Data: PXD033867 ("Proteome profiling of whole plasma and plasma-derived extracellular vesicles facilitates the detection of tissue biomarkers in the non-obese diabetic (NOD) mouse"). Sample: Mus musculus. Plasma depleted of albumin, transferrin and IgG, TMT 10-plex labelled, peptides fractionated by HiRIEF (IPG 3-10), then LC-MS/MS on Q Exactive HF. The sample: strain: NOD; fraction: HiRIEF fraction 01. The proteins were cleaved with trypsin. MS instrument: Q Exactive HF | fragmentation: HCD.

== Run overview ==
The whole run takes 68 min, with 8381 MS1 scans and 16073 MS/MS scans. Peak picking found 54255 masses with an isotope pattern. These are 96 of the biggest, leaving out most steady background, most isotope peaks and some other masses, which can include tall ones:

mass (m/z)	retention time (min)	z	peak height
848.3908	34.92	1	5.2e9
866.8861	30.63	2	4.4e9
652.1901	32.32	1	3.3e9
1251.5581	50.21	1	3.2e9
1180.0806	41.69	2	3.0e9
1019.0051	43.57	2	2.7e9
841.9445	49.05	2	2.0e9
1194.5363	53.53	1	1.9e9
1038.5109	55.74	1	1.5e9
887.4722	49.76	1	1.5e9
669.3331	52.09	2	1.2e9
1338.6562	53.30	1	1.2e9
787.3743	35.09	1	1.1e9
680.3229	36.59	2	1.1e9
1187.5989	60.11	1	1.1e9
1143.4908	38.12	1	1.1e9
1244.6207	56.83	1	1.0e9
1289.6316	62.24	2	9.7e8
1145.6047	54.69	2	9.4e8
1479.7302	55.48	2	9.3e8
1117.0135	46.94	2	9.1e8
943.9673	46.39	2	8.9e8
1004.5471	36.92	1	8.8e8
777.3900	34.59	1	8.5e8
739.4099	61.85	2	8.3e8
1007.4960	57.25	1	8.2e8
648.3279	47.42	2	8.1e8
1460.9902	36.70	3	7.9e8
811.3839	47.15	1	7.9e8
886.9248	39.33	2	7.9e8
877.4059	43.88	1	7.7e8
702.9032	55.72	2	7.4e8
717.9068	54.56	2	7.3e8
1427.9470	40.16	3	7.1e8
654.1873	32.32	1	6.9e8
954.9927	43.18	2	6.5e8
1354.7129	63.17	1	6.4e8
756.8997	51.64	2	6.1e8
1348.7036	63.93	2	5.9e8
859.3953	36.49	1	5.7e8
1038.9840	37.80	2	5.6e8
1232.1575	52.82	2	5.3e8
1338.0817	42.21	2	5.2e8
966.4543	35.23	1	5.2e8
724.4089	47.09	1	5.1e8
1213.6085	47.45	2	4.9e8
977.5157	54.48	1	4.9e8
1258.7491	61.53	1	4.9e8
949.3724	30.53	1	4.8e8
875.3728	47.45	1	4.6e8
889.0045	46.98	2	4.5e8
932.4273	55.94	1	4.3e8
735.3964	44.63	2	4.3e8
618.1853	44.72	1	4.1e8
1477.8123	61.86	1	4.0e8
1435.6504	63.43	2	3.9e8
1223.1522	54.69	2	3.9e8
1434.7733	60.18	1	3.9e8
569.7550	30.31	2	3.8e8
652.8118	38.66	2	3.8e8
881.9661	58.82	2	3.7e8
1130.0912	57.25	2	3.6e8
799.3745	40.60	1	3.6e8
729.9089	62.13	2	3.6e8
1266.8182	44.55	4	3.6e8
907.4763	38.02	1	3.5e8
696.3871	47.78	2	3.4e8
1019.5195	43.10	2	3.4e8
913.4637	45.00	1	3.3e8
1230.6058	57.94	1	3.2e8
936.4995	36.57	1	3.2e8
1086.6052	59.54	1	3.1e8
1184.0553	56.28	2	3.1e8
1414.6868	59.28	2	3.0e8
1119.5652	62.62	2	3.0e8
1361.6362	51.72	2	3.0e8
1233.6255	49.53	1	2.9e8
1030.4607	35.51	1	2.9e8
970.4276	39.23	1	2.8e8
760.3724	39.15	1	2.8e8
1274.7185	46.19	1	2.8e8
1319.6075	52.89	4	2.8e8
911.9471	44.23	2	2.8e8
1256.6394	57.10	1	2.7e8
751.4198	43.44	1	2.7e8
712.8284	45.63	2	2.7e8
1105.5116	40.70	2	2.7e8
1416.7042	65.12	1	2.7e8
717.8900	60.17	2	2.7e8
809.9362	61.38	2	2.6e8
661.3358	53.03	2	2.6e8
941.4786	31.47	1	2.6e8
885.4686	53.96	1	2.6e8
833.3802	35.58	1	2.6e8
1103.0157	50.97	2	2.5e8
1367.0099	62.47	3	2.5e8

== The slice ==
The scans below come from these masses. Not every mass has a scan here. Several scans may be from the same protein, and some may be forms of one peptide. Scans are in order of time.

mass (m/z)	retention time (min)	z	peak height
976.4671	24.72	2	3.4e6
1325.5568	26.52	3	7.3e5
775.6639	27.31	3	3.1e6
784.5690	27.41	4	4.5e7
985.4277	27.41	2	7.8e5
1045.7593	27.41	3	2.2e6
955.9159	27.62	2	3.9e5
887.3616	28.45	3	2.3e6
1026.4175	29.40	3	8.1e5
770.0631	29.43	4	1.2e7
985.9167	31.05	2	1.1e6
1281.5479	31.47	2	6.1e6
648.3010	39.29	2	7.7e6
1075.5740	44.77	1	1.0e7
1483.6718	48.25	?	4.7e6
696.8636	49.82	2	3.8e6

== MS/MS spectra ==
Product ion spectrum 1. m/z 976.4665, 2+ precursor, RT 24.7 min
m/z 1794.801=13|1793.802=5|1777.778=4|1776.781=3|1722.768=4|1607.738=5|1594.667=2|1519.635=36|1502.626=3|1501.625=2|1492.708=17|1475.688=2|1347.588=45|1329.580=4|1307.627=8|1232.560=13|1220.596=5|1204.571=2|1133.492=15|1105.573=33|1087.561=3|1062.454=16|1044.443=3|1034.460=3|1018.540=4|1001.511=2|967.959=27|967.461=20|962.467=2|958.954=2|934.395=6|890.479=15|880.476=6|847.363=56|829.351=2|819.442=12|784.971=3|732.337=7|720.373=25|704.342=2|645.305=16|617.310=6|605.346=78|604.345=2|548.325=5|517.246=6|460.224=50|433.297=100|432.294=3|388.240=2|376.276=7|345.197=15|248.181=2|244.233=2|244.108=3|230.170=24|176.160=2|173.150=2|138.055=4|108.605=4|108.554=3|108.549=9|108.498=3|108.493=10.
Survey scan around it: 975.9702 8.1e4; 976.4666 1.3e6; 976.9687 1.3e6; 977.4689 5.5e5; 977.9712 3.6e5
Assignment: [+229.1629]-DDGQSDSQAVDGDGK[+229.1629] (confident)
Marked peaks:
m/z 1794.801=13 (?)|1793.802=5 (?)|1777.778=4 (?)|1776.781=3 (?)|1722.768=4 (?)|1607.738=5 (y14)|1594.667=2 (?)|1519.635=36 (b13)|1502.626=3 (b13-H2O M+1)|1501.625=2 (b13-H2O)|1492.708=17 (y13)|1475.688=2 (y13-NH3)|1347.588=45 (b11)|1329.580=4 (b11-H2O)|1307.627=8 (y11)|1232.560=13 (b10)|1220.596=5 (y10)|1204.571=2 (a10)|1133.492=15 (b9)|1105.573=33 (y9)|1087.561=3 (y9-H2O)|1062.454=16 (b8)|1044.443=3 (b8-H2O)|1034.460=3 (a8)|1018.540=4 (y8)|1001.511=2 (y8-NH3)|967.959=27 (precursor-NH3^2)|967.461=20 (precursor-H2O^2)|962.467=2 (?)|958.954=2 (?)|934.395=6 (b7)|890.479=15 (y7)|880.476=6 (?)|847.363=56 (b6)|829.351=2 (b6-H2O)|819.442=12 (y6)|784.971=3 (?)|732.337=7 (b5)|720.373=25 (y5)|704.342=2 (a5)|645.305=16 (b4)|617.310=6 (a4)|605.346=78 (y4)|604.345=2 (?)|548.325=5 (y3)|517.246=6 (b3)|460.224=50 (b2)|433.297=100 (y2)|432.294=3 (?)|388.240=2 (?)|376.276=7 (y1)|345.197=15 (b1)|248.181=2 (?)|244.233=2 (?)|244.108=3 (?)|230.170=24 (intact tag)|176.160=2 (?)|173.150=2 (?)|138.055=4 (?)|108.605=4 (?)|108.554=3 (?)|108.549=9 (?)|108.498=3 (?)|108.493=10 (?).

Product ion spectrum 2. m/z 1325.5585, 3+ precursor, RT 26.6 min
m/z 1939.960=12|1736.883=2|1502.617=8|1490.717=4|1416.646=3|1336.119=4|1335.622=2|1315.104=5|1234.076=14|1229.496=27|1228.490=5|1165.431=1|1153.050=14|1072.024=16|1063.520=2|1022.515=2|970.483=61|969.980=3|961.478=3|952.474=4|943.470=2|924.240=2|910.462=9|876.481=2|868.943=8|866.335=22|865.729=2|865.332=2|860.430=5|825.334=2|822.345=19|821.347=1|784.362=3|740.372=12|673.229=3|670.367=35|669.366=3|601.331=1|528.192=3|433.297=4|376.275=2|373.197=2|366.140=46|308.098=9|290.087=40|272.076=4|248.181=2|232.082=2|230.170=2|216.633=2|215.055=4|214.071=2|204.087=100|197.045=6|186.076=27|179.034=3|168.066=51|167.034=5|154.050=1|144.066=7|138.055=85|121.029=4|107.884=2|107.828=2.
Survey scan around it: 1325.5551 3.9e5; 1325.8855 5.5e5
Assignment: [+229.1629]-FSHN[+2236.7623]GTC[+57.0215]AAEGK[+229.1629] selected as M+1 (probable)
Marked peaks:
m/z 1939.960=12 (Y1)|1736.883=2 (Y0)|1502.617=8 (?)|1490.717=4 (?)|1416.646=3 (?)|1336.119=4 (?)|1335.622=2 (?)|1315.104=5 (Y5^2)|1234.076=14 (Y4^2)|1229.496=27 (?)|1228.490=5 (?)|1165.431=1 (?)|1153.050=14 (Y3^2)|1072.024=16 (Y2^2)|1063.520=2 (?)|1022.515=2 (y8)|970.483=61 (Y1^2)|969.980=3 (?)|961.478=3 (?)|952.474=4 (?)|943.470=2 (?)|924.240=2 (?)|910.462=9 (?)|876.481=2 (?)|868.943=8 (Y0^2)|866.335=22 (?)|865.729=2 (?)|865.332=2 (?)|860.430=5 (?)|825.334=2 (?)|822.345=19 (?)|821.347=1 (?)|784.362=3 (?)|740.372=12 (?)|673.229=3 (?)|670.367=35 (?)|669.366=3 (?)|601.331=1 (b3)|528.192=3 (Hex2HexNAc oxonium)|433.297=4 (y2)|376.275=2 (y1)|373.197=2 (?)|366.140=46 (HexHexNAc oxonium)|308.098=9 (NeuGc oxonium)|290.087=40 (NeuGc-H2O oxonium)|272.076=4 (?)|248.181=2 (?)|232.082=2 (?)|230.170=2 (intact tag)|216.633=2 (?)|215.055=4 (?)|214.071=2 (?)|204.087=100 (HexNAc oxonium)|197.045=6 (?)|186.076=27 (HexNAc-H2O oxonium)|179.034=3 (?)|168.066=51 (HexNAc-2H2O oxonium)|167.034=5 (?)|154.050=1 (?)|144.066=7 (HexNAc fragment oxonium)|138.055=85 (HexNAc fragment oxonium)|121.029=4 (?)|107.884=2 (?)|107.828=2 (?).

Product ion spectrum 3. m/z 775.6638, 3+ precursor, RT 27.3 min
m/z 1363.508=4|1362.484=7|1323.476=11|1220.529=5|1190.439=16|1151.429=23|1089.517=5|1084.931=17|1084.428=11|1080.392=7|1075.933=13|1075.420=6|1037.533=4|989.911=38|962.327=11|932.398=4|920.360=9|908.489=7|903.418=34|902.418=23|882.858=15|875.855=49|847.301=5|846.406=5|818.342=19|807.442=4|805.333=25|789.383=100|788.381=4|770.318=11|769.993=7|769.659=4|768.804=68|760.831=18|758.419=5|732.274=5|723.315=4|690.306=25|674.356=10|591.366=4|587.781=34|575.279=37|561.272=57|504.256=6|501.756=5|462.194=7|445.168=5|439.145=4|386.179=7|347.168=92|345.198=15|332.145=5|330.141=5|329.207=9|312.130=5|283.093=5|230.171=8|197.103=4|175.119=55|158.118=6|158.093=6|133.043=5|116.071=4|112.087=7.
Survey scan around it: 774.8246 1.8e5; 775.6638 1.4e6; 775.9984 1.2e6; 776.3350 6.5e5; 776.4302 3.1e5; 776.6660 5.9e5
Assignment: [+229.1629]-DTDLDGRGDAC[+57.0215]DDDIDGDR (confident)
Marked peaks:
m/z 1363.508=4 (?)|1362.484=7 (?)|1323.476=11 (y12)|1220.529=5 (?)|1190.439=16 (?)|1151.429=23 (y10)|1089.517=5 (?)|1084.931=17 (?)|1084.428=11 (?)|1080.392=7 (y9)|1075.933=13 (b18^2)|1075.420=6 (?)|1037.533=4 (?)|989.911=38 (b16^2)|962.327=11 (?)|932.398=4 (b15^2)|920.360=9 (y8)|908.489=7 (?)|903.418=34 (?)|902.418=23 (?)|882.858=15 (y16^2)|875.855=49 (b14^2)|847.301=5 (?)|846.406=5 (b6)|818.342=19 (b13^2)|807.442=4 (?)|805.333=25 (y7)|789.383=100 (b5)|788.381=4 (?)|770.318=11 (?)|769.993=7 (precursor-NH3^3)|769.659=4 (precursor-H2O^3)|768.804=68 (y14^2)|760.831=18 (b12^2)|758.419=5 (?)|732.274=5 (?)|723.315=4 (?)|690.306=25 (y6)|674.356=10 (b4)|591.366=4 (?)|587.781=34 (b9^2)|575.279=37 (y5)|561.272=57 (b3)|504.256=6 (?)|501.756=5 (b7^2)|462.194=7 (y4)|445.168=5 (y4-NH3)|439.145=4 (?)|386.179=7 (int. DGRG)|347.168=92 (y3)|345.198=15 (b1)|332.145=5 (?)|330.141=5 (y3-NH3)|329.207=9 (?)|312.130=5 (?)|283.093=5 (?)|230.171=8 (intact tag)|197.103=4 (?)|175.119=55 (y1)|158.118=6 (?)|158.093=6 (y1-NH3)|133.043=5 (Imm-C(cam))|116.071=4 (?)|112.087=7 (Imm-R-NH3).

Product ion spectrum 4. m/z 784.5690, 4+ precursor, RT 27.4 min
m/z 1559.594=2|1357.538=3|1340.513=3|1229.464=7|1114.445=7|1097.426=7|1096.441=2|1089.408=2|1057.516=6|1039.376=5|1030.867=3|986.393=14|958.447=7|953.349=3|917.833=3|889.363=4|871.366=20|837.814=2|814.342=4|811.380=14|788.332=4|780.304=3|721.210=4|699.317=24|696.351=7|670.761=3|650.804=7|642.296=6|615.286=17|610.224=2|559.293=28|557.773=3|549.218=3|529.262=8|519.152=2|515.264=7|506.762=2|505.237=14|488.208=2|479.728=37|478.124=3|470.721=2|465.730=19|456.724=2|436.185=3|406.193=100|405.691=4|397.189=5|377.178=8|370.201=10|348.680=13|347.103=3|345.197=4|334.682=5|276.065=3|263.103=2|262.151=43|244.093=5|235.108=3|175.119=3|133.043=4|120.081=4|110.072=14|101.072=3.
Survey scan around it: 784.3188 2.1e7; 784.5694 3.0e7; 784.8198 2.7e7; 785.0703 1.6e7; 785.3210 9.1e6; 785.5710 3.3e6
Assignment: [+229.1629]-DVDHDFVGDAC[+57.0215]DSDQDQDGDGHQDSR selected as M+1 (confident)
Marked peaks:
m/z 1559.594=2 (y14)|1357.538=3 (y12)|1340.513=3 (y12-NH3)|1229.464=7 (?)|1114.445=7 (y10)|1097.426=7 (y10-NH3)|1096.441=2 (y10-H2O)|1089.408=2 (?)|1057.516=6 (b7)|1039.376=5 (y19^2)|1030.867=3 (y19-NH3^2)|986.393=14 (y9)|958.447=7 (b6)|953.349=3 (y17^2)|917.833=3 (y16^2)|889.363=4 (b14^2)|871.366=20 (y8)|837.814=2 (y15^2)|814.342=4 (y7)|811.380=14 (b5)|788.332=4 (b12^2)|780.304=3 (y14^2)|721.210=4 (?)|699.317=24 (y6)|696.351=7 (b4)|670.761=3 (y12-NH3^2)|650.804=7 (b10^2)|642.296=6 (y5)|615.286=17 (b9^2)|610.224=2 (?)|559.293=28 (b3)|557.773=3 (b8^2)|549.218=3 (y10-NH3^2)|529.262=8 (b7^2)|519.152=2 (?)|515.264=7 (?)|506.762=2 (?)|505.237=14 (y4)|488.208=2 (y4-NH3)|479.728=37 (b6^2)|478.124=3 (int. C[+57.0215]DSD)|470.721=2 (b6-H2O^2)|465.730=19 (?)|456.724=2 (?)|436.185=3 (y8^2)|406.193=100 (b5^2)|405.691=4 (?)|397.189=5 (b5-H2O^2)|377.178=8 (y3)|370.201=10 (?)|348.680=13 (b4^2)|347.103=3 (int. DAC[+57.0215])|345.197=4 (b1)|334.682=5 (?)|276.065=3 (int. C[+57.0215]D)|263.103=2 (int. DF)|262.151=43 (y2)|244.093=5 (int. DQ)|235.108=3 (int. DF-CO)|175.119=3 (y1)|133.043=4 (Imm-C(cam))|120.081=4 (Imm-F)|110.072=14 (Imm-H)|101.072=3 (Imm-Q).

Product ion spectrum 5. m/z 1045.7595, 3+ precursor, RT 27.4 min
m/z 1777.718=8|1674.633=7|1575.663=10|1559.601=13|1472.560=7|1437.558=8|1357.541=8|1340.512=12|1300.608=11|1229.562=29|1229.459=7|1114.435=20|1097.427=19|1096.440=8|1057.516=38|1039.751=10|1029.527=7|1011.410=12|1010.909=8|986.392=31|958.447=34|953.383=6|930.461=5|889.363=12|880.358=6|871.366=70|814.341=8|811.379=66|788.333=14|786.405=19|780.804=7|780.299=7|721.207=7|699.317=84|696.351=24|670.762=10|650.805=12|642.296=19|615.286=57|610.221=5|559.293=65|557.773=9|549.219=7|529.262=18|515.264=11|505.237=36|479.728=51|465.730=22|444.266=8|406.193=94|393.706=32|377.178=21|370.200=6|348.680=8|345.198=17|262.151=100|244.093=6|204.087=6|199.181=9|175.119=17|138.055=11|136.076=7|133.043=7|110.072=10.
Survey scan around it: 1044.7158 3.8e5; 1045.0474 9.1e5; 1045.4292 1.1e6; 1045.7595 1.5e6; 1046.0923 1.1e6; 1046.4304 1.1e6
Assignment: [+229.1629]-DVDHDFVGDAC[+57.0215]DSDQDQDGDGHQDSR selected as M+1 (confident)
Marked peaks:
m/z 1777.718=8 (b14)|1674.633=7 (y15)|1575.663=10 (b12)|1559.601=13 (y14)|1472.560=7 (y13)|1437.558=8 (?)|1357.541=8 (y12)|1340.512=12 (y12-NH3)|1300.608=11 (b10)|1229.562=29 (b9)|1229.459=7 (?)|1114.435=20 (?)|1097.427=19 (y10-NH3)|1096.440=8 (y10-H2O)|1057.516=38 (b7)|1039.751=10 (precursor-NH3^3)|1029.527=7 (a7)|1011.410=12 (b16^2 M+1)|1010.909=8 (b16^2)|986.392=31 (y9)|958.447=34 (b6)|953.383=6 (?)|930.461=5 (?)|889.363=12 (b14^2)|880.358=6 (b14-H2O^2)|871.366=70 (y8)|814.341=8 (y7)|811.379=66 (b5)|788.333=14 (b12^2)|786.405=19 (?)|780.804=7 (y14^2 M+1)|780.299=7 (y14^2)|721.207=7 (?)|699.317=84 (y6)|696.351=24 (b4)|670.762=10 (y12-NH3^2)|650.805=12 (b10^2)|642.296=19 (y5)|615.286=57 (b9^2)|610.221=5 (?)|559.293=65 (b3)|557.773=9 (b8^2)|549.219=7 (y10-NH3^2)|529.262=18 (b7^2)|515.264=11 (?)|505.237=36 (y4)|479.728=51 (b6^2)|465.730=22 (?)|444.266=8 (b2)|406.193=94 (b5^2)|393.706=32 (?)|377.178=21 (y3)|370.200=6 (?)|348.680=8 (b4^2)|345.198=17 (b1)|262.151=100 (y2)|244.093=6 (int. DQ)|204.087=6 (?)|199.181=9 (?)|175.119=17 (y1)|138.055=11 (?)|136.076=7 (?)|133.043=7 (Imm-C(cam))|110.072=10 (Imm-H).

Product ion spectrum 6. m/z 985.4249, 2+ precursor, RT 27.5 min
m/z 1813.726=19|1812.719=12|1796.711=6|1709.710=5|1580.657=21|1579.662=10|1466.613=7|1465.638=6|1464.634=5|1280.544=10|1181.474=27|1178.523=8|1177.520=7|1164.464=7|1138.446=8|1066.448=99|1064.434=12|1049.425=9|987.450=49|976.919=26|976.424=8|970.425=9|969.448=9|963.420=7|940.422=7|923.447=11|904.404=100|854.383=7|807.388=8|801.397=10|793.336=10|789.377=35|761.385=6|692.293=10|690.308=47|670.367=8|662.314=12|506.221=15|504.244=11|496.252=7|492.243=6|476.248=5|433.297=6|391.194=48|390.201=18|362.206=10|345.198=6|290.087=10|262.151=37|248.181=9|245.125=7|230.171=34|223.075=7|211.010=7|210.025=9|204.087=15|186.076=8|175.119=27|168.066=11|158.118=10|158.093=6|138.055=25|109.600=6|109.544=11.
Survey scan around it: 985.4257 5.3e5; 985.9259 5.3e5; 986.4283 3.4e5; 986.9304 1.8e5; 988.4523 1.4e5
Assignment: [+229.1629]-C[+57.0215]NGEVDC[+57.0215]ITGEDESR (confident)
Marked peaks:
m/z 1813.726=19 (?)|1812.719=12 (?)|1796.711=6 (?)|1709.710=5 (?)|1580.657=21 (y14)|1579.662=10 (b12)|1466.613=7 (y13)|1465.638=6 (b11 M+1)|1464.634=5 (b11)|1280.544=10 (y11)|1181.474=27 (y10)|1178.523=8 (b8 M+1)|1177.520=7 (b8)|1164.464=7 (?)|1138.446=8 (?)|1066.448=99 (y9)|1064.434=12 (b7)|1049.425=9 (y9-NH3)|987.450=49 (?)|976.919=26 (precursor-NH3^2)|976.424=8 (precursor-H2O^2)|970.425=9 (?)|969.448=9 (?)|963.420=7 (?)|940.422=7 (?)|923.447=11 (?)|904.404=100 (b6)|854.383=7 (?)|807.388=8 (?)|801.397=10 (?)|793.336=10 (y7)|789.377=35 (b5)|761.385=6 (a5)|692.293=10 (?)|690.308=47 (b4)|670.367=8 (?)|662.314=12 (a4)|506.221=15 (y4)|504.244=11 (b2)|496.252=7 (?)|492.243=6 (?)|476.248=5 (a2)|433.297=6 (?)|391.194=48 (y3)|390.201=18 (b1)|362.206=10 (a1)|345.198=6 (?)|290.087=10 (?)|262.151=37 (y2)|248.181=9 (?)|245.125=7 (y2-NH3)|230.171=34 (intact tag)|223.075=7 (?)|211.010=7 (?)|210.025=9 (?)|204.087=15 (?)|186.076=8 (?)|175.119=27 (y1)|168.066=11 (?)|158.118=10 (?)|158.093=6 (y1-NH3)|138.055=25 (?)|109.600=6 (?)|109.544=11 (?).

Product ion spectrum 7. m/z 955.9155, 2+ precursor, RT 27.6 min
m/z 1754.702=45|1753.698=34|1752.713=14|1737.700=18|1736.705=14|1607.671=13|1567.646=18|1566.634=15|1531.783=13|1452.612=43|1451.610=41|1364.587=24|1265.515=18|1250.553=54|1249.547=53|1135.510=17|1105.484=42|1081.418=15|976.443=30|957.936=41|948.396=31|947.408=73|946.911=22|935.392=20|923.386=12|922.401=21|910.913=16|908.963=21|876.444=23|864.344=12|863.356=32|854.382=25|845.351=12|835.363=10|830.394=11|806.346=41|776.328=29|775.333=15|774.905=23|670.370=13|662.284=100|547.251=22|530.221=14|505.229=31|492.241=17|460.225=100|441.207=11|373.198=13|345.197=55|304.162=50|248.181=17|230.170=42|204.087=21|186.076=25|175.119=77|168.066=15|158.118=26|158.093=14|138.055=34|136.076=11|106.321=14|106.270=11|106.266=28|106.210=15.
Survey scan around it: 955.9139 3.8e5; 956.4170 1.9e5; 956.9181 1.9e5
Assignment: [+229.1629]-DDSDNSIEC[+57.0215]VNEER (confident)
Marked peaks:
m/z 1754.702=45 (?)|1753.698=34 (?)|1752.713=14 (?)|1737.700=18 (b13 M+1)|1736.705=14 (b13)|1607.671=13 (b12)|1567.646=18 (y13 M+1)|1566.634=15 (y13)|1531.783=13 (?)|1452.612=43 (y12 M+1)|1451.610=41 (y12)|1364.587=24 (b10)|1265.515=18 (b9)|1250.553=54 (y10 M+1)|1249.547=53 (y10)|1135.510=17 (y9)|1105.484=42 (b8)|1081.418=15 (?)|976.443=30 (b7)|957.936=41 (?)|948.396=31 (?)|947.408=73 (precursor-NH3^2)|946.911=22 (precursor-H2O^2)|935.392=20 (y7)|923.386=12 (?)|922.401=21 (?)|910.913=16 (?)|908.963=21 (?)|876.444=23 (?)|864.344=12 (?)|863.356=32 (b6)|854.382=25 (?)|845.351=12 (b6-H2O)|835.363=10 (a6)|830.394=11 (?)|806.346=41 (y6)|776.328=29 (b5)|775.333=15 (?)|774.905=23 (?)|670.370=13 (?)|662.284=100 (b4)|547.251=22 (b3)|530.221=14 (y4-NH3)|505.229=31 (?)|492.241=17 (?)|460.225=100 (b2)|441.207=11 (?)|373.198=13 (?)|345.197=55 (b1)|304.162=50 (y2)|248.181=17 (?)|230.170=42 (intact tag)|204.087=21 (?)|186.076=25 (?)|175.119=77 (y1)|168.066=15 (?)|158.118=26 (?)|158.093=14 (y1-NH3)|138.055=34 (?)|136.076=11 (?)|106.321=14 (?)|106.270=11 (?)|106.266=28 (?)|106.210=15 (?).

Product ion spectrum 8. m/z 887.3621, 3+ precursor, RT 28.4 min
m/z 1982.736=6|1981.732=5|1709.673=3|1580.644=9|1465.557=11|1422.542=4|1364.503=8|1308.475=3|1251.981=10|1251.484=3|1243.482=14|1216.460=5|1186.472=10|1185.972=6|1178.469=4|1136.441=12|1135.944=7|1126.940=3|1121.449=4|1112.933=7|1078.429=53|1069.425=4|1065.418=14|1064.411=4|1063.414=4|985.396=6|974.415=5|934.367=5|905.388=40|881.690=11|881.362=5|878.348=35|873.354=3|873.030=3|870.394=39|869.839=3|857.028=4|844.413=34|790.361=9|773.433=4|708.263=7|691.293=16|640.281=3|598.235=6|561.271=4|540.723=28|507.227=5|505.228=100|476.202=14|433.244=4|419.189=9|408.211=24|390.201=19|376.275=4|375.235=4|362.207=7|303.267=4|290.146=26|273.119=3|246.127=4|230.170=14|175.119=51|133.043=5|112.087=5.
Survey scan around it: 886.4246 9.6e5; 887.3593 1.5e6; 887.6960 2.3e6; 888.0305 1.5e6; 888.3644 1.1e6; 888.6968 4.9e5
Assignment: [+229.1629]-C[+57.0215]N[+0.9840]GEVDC[+57.0215]ITGEDESRC[+57.0215]EEDR (confident)
Marked peaks:
m/z 1982.736=6 (?)|1981.732=5 (?)|1709.673=3 (b13)|1580.644=9 (b12)|1465.557=11 (y12-NH3)|1422.542=4 (?)|1364.503=8 (y11-NH3)|1308.475=3 (?)|1251.981=10 (?)|1251.484=3 (?)|1243.482=14 (b19^2)|1216.460=5 (?)|1186.472=10 (b18^2 M+1)|1185.972=6 (b18^2)|1178.469=4 (?)|1136.441=12 (y19^2 M+1)|1135.944=7 (y19^2)|1126.940=3 (y19-H2O^2)|1121.449=4 (b17^2)|1112.933=7 (b17-NH3^2)|1078.429=53 (y18^2)|1069.425=4 (y18-H2O^2)|1065.418=14 (b7)|1064.411=4 (y8-NH3 M+1)|1063.414=4 (y8-NH3)|985.396=6 (y16^2)|974.415=5 (?)|934.367=5 (y7-NH3)|905.388=40 (b6)|881.690=11 (precursor-NH3^3)|881.362=5 (precursor-H2O^3)|878.348=35 (y14^2)|873.354=3 (?)|873.030=3 (?)|870.394=39 (?)|869.839=3 (y14-NH3^2)|857.028=4 (?)|844.413=34 (?)|790.361=9 (b5)|773.433=4 (?)|708.263=7 (y5)|691.293=16 (b4)|640.281=3 (?)|598.235=6 (y9^2)|561.271=4 (?)|540.723=28 (y8^2)|507.227=5 (?)|505.228=100 (b2)|476.202=14 (y7^2)|433.244=4 (?)|419.189=9 (y3)|408.211=24 (?)|390.201=19 (b1)|376.275=4 (?)|375.235=4 (?)|362.207=7 (a1)|303.267=4 (?)|290.146=26 (y2)|273.119=3 (y2-NH3)|246.127=4 (?)|230.170=14 (intact tag)|175.119=51 (y1)|133.043=5 (Imm-C(cam))|112.087=5 (Imm-R-NH3).

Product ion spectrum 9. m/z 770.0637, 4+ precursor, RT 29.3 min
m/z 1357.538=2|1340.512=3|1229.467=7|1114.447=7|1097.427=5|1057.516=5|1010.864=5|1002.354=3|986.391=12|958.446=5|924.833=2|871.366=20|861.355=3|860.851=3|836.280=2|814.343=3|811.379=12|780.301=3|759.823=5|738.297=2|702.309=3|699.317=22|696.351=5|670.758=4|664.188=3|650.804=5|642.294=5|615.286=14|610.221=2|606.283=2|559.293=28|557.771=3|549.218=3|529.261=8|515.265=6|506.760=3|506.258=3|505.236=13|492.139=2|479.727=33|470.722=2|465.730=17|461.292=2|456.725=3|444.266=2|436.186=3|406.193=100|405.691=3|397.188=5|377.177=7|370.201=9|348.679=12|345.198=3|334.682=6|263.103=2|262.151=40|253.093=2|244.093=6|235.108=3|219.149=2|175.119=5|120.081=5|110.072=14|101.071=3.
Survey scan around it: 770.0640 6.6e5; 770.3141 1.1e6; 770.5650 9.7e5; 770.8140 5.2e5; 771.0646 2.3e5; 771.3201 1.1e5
Assignment: [+229.1629]-DVDHDFVGDACDSDQDQDGDGHQDSR (confident)
Marked peaks:
m/z 1357.538=2 (y12)|1340.512=3 (y12-NH3)|1229.467=7 (y11)|1114.447=7 (y10)|1097.427=5 (y10-NH3)|1057.516=5 (b7)|1010.864=5 (y19^2)|1002.354=3 (y19-NH3^2)|986.391=12 (y9)|958.446=5 (b6)|924.833=2 (y17^2)|871.366=20 (y8)|861.355=3 (b14^2 M+1)|860.851=3 (b14^2)|836.280=2 (?)|814.343=3 (y7)|811.379=12 (b5)|780.301=3 (y14^2)|759.823=5 (b12^2)|738.297=2 (?)|702.309=3 (b11^2)|699.317=22 (y6)|696.351=5 (b4)|670.758=4 (y12-NH3^2)|664.188=3 (?)|650.804=5 (b10^2)|642.294=5 (y5)|615.286=14 (b9^2)|610.221=2 (?)|606.283=2 (b9-H2O^2)|559.293=28 (b3)|557.771=3 (b8^2)|549.218=3 (y10-NH3^2)|529.261=8 (b7^2)|515.265=6 (?)|506.760=3 (?)|506.258=3 (?)|505.236=13 (y4)|492.139=2 (?)|479.727=33 (b6^2)|470.722=2 (b6-H2O^2)|465.730=17 (?)|461.292=2 (?)|456.725=3 (?)|444.266=2 (b2)|436.186=3 (y8^2)|406.193=100 (b5^2)|405.691=3 (?)|397.188=5 (b5-H2O^2)|377.177=7 (y3)|370.201=9 (?)|348.679=12 (b4^2)|345.198=3 (b1)|334.682=6 (?)|263.103=2 (int. DF)|262.151=40 (y2)|253.093=2 (int. DH)|244.093=6 (int. DQ)|235.108=3 (int. DF-CO)|219.149=2 (?)|175.119=5 (y1)|120.081=5 (Imm-F)|110.072=14 (Imm-H)|101.071=3 (Imm-Q).

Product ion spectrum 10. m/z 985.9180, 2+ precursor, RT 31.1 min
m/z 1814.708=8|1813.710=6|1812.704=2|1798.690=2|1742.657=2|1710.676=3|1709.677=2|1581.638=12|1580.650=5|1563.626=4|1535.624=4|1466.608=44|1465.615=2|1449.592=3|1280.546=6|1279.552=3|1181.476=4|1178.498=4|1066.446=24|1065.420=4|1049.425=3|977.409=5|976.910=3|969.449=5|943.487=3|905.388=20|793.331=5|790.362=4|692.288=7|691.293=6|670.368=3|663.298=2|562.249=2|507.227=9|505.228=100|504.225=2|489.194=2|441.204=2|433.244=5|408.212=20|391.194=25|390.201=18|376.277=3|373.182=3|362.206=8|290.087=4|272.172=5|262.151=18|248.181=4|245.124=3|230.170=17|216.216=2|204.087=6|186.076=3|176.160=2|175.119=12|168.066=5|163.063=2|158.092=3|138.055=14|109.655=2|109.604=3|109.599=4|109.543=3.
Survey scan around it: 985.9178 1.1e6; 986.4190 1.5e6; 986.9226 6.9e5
Compared with scan 6, this peptide measures about 0.99 Da heavier. The peaks in common include that scan's y1, y2, y3, y7, y9, y10, y11 and y13. Shifted by that mass: scan 6's b2 to 505.228, b4 to 691.293, b5 to 790.362, b6 to 905.388, b7 to 1065.420.
Assignment: [+229.1629]-C[+57.0215]N[+0.9840]GEVDC[+57.0215]ITGEDESR (confident)
Marked peaks:
m/z 1814.708=8 (?)|1813.710=6 (?)|1812.704=2 (?)|1798.690=2 (?)|1742.657=2 (?)|1710.676=3 (b13 M+1)|1709.677=2 (b13)|1581.638=12 (y14)|1580.650=5 (b12)|1563.626=4 (b12-NH3)|1535.624=4 (?)|1466.608=44 (y13)|1465.615=2 (b11)|1449.592=3 (y13-NH3)|1280.546=6 (y11)|1279.552=3 (b9)|1181.476=4 (y10)|1178.498=4 (b8)|1066.446=24 (y9)|1065.420=4 (b7)|1049.425=3 (y9-NH3)|977.409=5 (precursor-NH3^2)|976.910=3 (precursor-H2O^2)|969.449=5 (?)|943.487=3 (?)|905.388=20 (b6)|793.331=5 (y7)|790.362=4 (b5)|692.288=7 (y6)|691.293=6 (b4)|670.368=3 (?)|663.298=2 (a4)|562.249=2 (b3)|507.227=9 (?)|505.228=100 (b2)|504.225=2 (?)|489.194=2 (y4-NH3)|441.204=2 (?)|433.244=5 (?)|408.212=20 (?)|391.194=25 (y3)|390.201=18 (b1)|376.277=3 (?)|373.182=3 (y3-H2O)|362.206=8 (a1)|290.087=4 (?)|272.172=5 (?)|262.151=18 (y2)|248.181=4 (?)|245.124=3 (y2-NH3)|230.170=17 (intact tag)|216.216=2 (?)|204.087=6 (?)|186.076=3 (?)|176.160=2 (?)|175.119=12 (y1)|168.066=5 (?)|163.063=2 (?)|158.092=3 (y1-NH3)|138.055=14 (?)|109.655=2 (?)|109.604=3 (?)|109.599=4 (?)|109.543=3 (?).

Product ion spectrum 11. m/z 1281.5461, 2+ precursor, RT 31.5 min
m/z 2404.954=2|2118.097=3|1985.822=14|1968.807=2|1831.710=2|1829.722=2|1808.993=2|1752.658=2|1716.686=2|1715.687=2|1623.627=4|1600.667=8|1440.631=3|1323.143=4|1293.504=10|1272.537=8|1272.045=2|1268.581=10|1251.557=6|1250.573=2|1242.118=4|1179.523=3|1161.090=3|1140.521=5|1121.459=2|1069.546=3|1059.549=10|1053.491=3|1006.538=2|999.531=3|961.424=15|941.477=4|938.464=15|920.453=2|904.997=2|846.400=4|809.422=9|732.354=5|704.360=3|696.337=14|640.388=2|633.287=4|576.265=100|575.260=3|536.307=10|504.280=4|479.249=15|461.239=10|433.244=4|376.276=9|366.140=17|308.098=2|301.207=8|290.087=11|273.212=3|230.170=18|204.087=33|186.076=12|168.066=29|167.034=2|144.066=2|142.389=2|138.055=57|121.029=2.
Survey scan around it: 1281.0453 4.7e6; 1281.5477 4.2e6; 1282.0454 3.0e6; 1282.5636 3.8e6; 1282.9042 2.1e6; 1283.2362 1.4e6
Assignment: [+229.1629]-AC[+57.0215]N[+0.9840]GVNDC[+57.0215]GDQSDELC[+57.0215]C[+57.0215]K[+229.1629] selected as M+1 (probable)
Marked peaks:
m/z 2404.954=2 (?)|2118.097=3 (?)|1985.822=14 (y15)|1968.807=2 (y15-NH3)|1831.710=2 (?)|1829.722=2 (y13)|1808.993=2 (?)|1752.658=2 (b14)|1716.686=2 (y12 M+1)|1715.687=2 (y12)|1623.627=4 (b13)|1600.667=8 (y11)|1440.631=3 (y10)|1323.143=4 (?)|1293.504=10 (b10)|1272.537=8 (precursor-NH3^2)|1272.045=2 (precursor-H2O^2)|1268.581=10 (y8)|1251.557=6 (y8-NH3)|1250.573=2 (y8-H2O)|1242.118=4 (?)|1179.523=3 (?)|1161.090=3 (?)|1140.521=5 (y7)|1121.459=2 (b8)|1069.546=3 (?)|1059.549=10 (?)|1053.491=3 (y6)|1006.538=2 (?)|999.531=3 (?)|961.424=15 (b7)|941.477=4 (?)|938.464=15 (y5)|920.453=2 (y5-H2O)|904.997=2 (?)|846.400=4 (b6)|809.422=9 (y4)|732.354=5 (b5)|704.360=3 (a5)|696.337=14 (y3)|640.388=2 (?)|633.287=4 (b4)|576.265=100 (b3)|575.260=3 (?)|536.307=10 (y2)|504.280=4 (?)|479.249=15 (?)|461.239=10 (b2)|433.244=4 (a2)|376.276=9 (y1)|366.140=17 (?)|308.098=2 (?)|301.207=8 (b1)|290.087=11 (?)|273.212=3 (a1)|230.170=18 (intact tag)|204.087=33 (?)|186.076=12 (?)|168.066=29 (?)|167.034=2 (?)|144.066=2 (?)|142.389=2 (?)|138.055=57 (?)|121.029=2 (?).

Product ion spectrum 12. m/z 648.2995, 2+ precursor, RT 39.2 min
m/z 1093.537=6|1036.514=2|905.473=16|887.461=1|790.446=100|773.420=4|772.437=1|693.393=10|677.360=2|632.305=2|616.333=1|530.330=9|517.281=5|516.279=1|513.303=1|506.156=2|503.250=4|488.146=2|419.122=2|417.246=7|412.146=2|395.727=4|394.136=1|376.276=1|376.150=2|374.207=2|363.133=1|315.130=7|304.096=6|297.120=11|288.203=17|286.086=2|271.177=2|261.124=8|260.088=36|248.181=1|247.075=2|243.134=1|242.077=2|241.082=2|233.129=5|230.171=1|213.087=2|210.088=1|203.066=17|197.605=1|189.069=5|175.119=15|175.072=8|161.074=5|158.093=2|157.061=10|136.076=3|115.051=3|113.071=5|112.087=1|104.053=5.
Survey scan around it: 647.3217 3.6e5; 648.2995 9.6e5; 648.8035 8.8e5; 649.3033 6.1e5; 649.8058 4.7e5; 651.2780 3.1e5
Assignment: SDGMDPYIELR (confident)
Marked peaks:
m/z 1093.537=6 (y9)|1036.514=2 (y8)|905.473=16 (y7)|887.461=1 (y7-H2O)|790.446=100 (y6)|773.420=4 (y6-NH3)|772.437=1 (y6-H2O)|693.393=10 (y5)|677.360=2 (?)|632.305=2 (?)|616.333=1 (int. PYIEL)|530.330=9 (y4)|517.281=5 (?)|516.279=1 (?)|513.303=1 (y4-NH3)|506.156=2 (b5)|503.250=4 (int. PYIE)|488.146=2 (b5-H2O)|419.122=2 (int. DGMD)|417.246=7 (y3)|412.146=2 (?)|395.727=4 (y6^2)|394.136=1 (?)|376.276=1 (?)|376.150=2 (int. DPY)|374.207=2 (int. PYI)|363.133=1 (?)|315.130=7 (?)|304.096=6 (int. DGM)|297.120=11 (?)|288.203=17 (y2)|286.086=2 (?)|271.177=2 (y2-NH3)|261.124=8 (int. PY)|260.088=36 (b3)|248.181=1 (?)|247.075=2 (int. MD)|243.134=1 (int. IE)|242.077=2 (b3-H2O)|241.082=2 (?)|233.129=5 (int. PY-CO)|230.171=1 (?)|213.087=2 (int. DP)|210.088=1 (?)|203.066=17 (b2)|197.605=1 (?)|189.069=5 (int. GM)|175.119=15 (y1)|175.072=8 (a2)|161.074=5 (int. GM-CO)|158.093=2 (y1-NH3)|157.061=10 (?)|136.076=3 (Imm-Y)|115.051=3 (?)|113.071=5 (?)|112.087=1 (Imm-R-NH3)|104.053=5 (Imm-M).

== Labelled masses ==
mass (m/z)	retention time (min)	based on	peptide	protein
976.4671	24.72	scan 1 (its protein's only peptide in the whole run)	[+229.1629]-DDGQSDSQAVDGDGK[+229.1629]	Chga (rests on one peptide)
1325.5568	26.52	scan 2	[+229.1629]-FSHN[+2236.7623]GTC[+57.0215]AAEGK[+229.1629] selected as M+1	Cfi
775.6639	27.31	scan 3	[+229.1629]-DTDLDGRGDAC[+57.0215]DDDIDGDR	Comp
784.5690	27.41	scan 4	[+229.1629]-DVDHDFVGDAC[+57.0215]DSDQDQDGDGHQDSR selected as M+1	Comp
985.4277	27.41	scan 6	[+229.1629]-C[+57.0215]NGEVDC[+57.0215]ITGEDESR	Cfi
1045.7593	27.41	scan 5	[+229.1629]-DVDHDFVGDAC[+57.0215]DSDQDQDGDGHQDSR selected as M+1	Comp
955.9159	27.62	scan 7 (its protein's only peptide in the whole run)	[+229.1629]-DDSDNSIEC[+57.0215]VNEER	Itga11 (rests on one peptide)
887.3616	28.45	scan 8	[+229.1629]-C[+57.0215]N[+0.9840]GEVDC[+57.0215]ITGEDESRC[+57.0215]EEDR	Cfi
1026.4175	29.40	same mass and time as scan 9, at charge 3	[+229.1629]-DVDHDFVGDACDSDQDQDGDGHQDSR	Comp
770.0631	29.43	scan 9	[+229.1629]-DVDHDFVGDACDSDQDQDGDGHQDSR	Comp
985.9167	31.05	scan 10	[+229.1629]-C[+57.0215]N[+0.9840]GEVDC[+57.0215]ITGEDESR	Cfi
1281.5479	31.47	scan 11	[+229.1629]-AC[+57.0215]N[+0.9840]GVNDC[+57.0215]GDQSDELC[+57.0215]C[+57.0215]K[+229.1629] selected as M+1	Cfi
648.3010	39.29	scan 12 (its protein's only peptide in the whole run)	SDGMDPYIELR	Ppbp (rests on one peptide)
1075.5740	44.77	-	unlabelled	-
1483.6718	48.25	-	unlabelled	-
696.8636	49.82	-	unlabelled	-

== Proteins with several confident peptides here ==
- Scans 2, 6, 8, 10 and 11: 4 peptides of Complement factor I (Cfi, Q61129). These scans cover residues 103-114, 245-262 and 283-302 of its 603 residues.
- Scans 3, 4, 5 and 9: 2 peptides of Cartilage oligomeric matrix protein (Comp, Q9R0G6). These scans cover residues 359-377 and 418-443 of its 755 residues.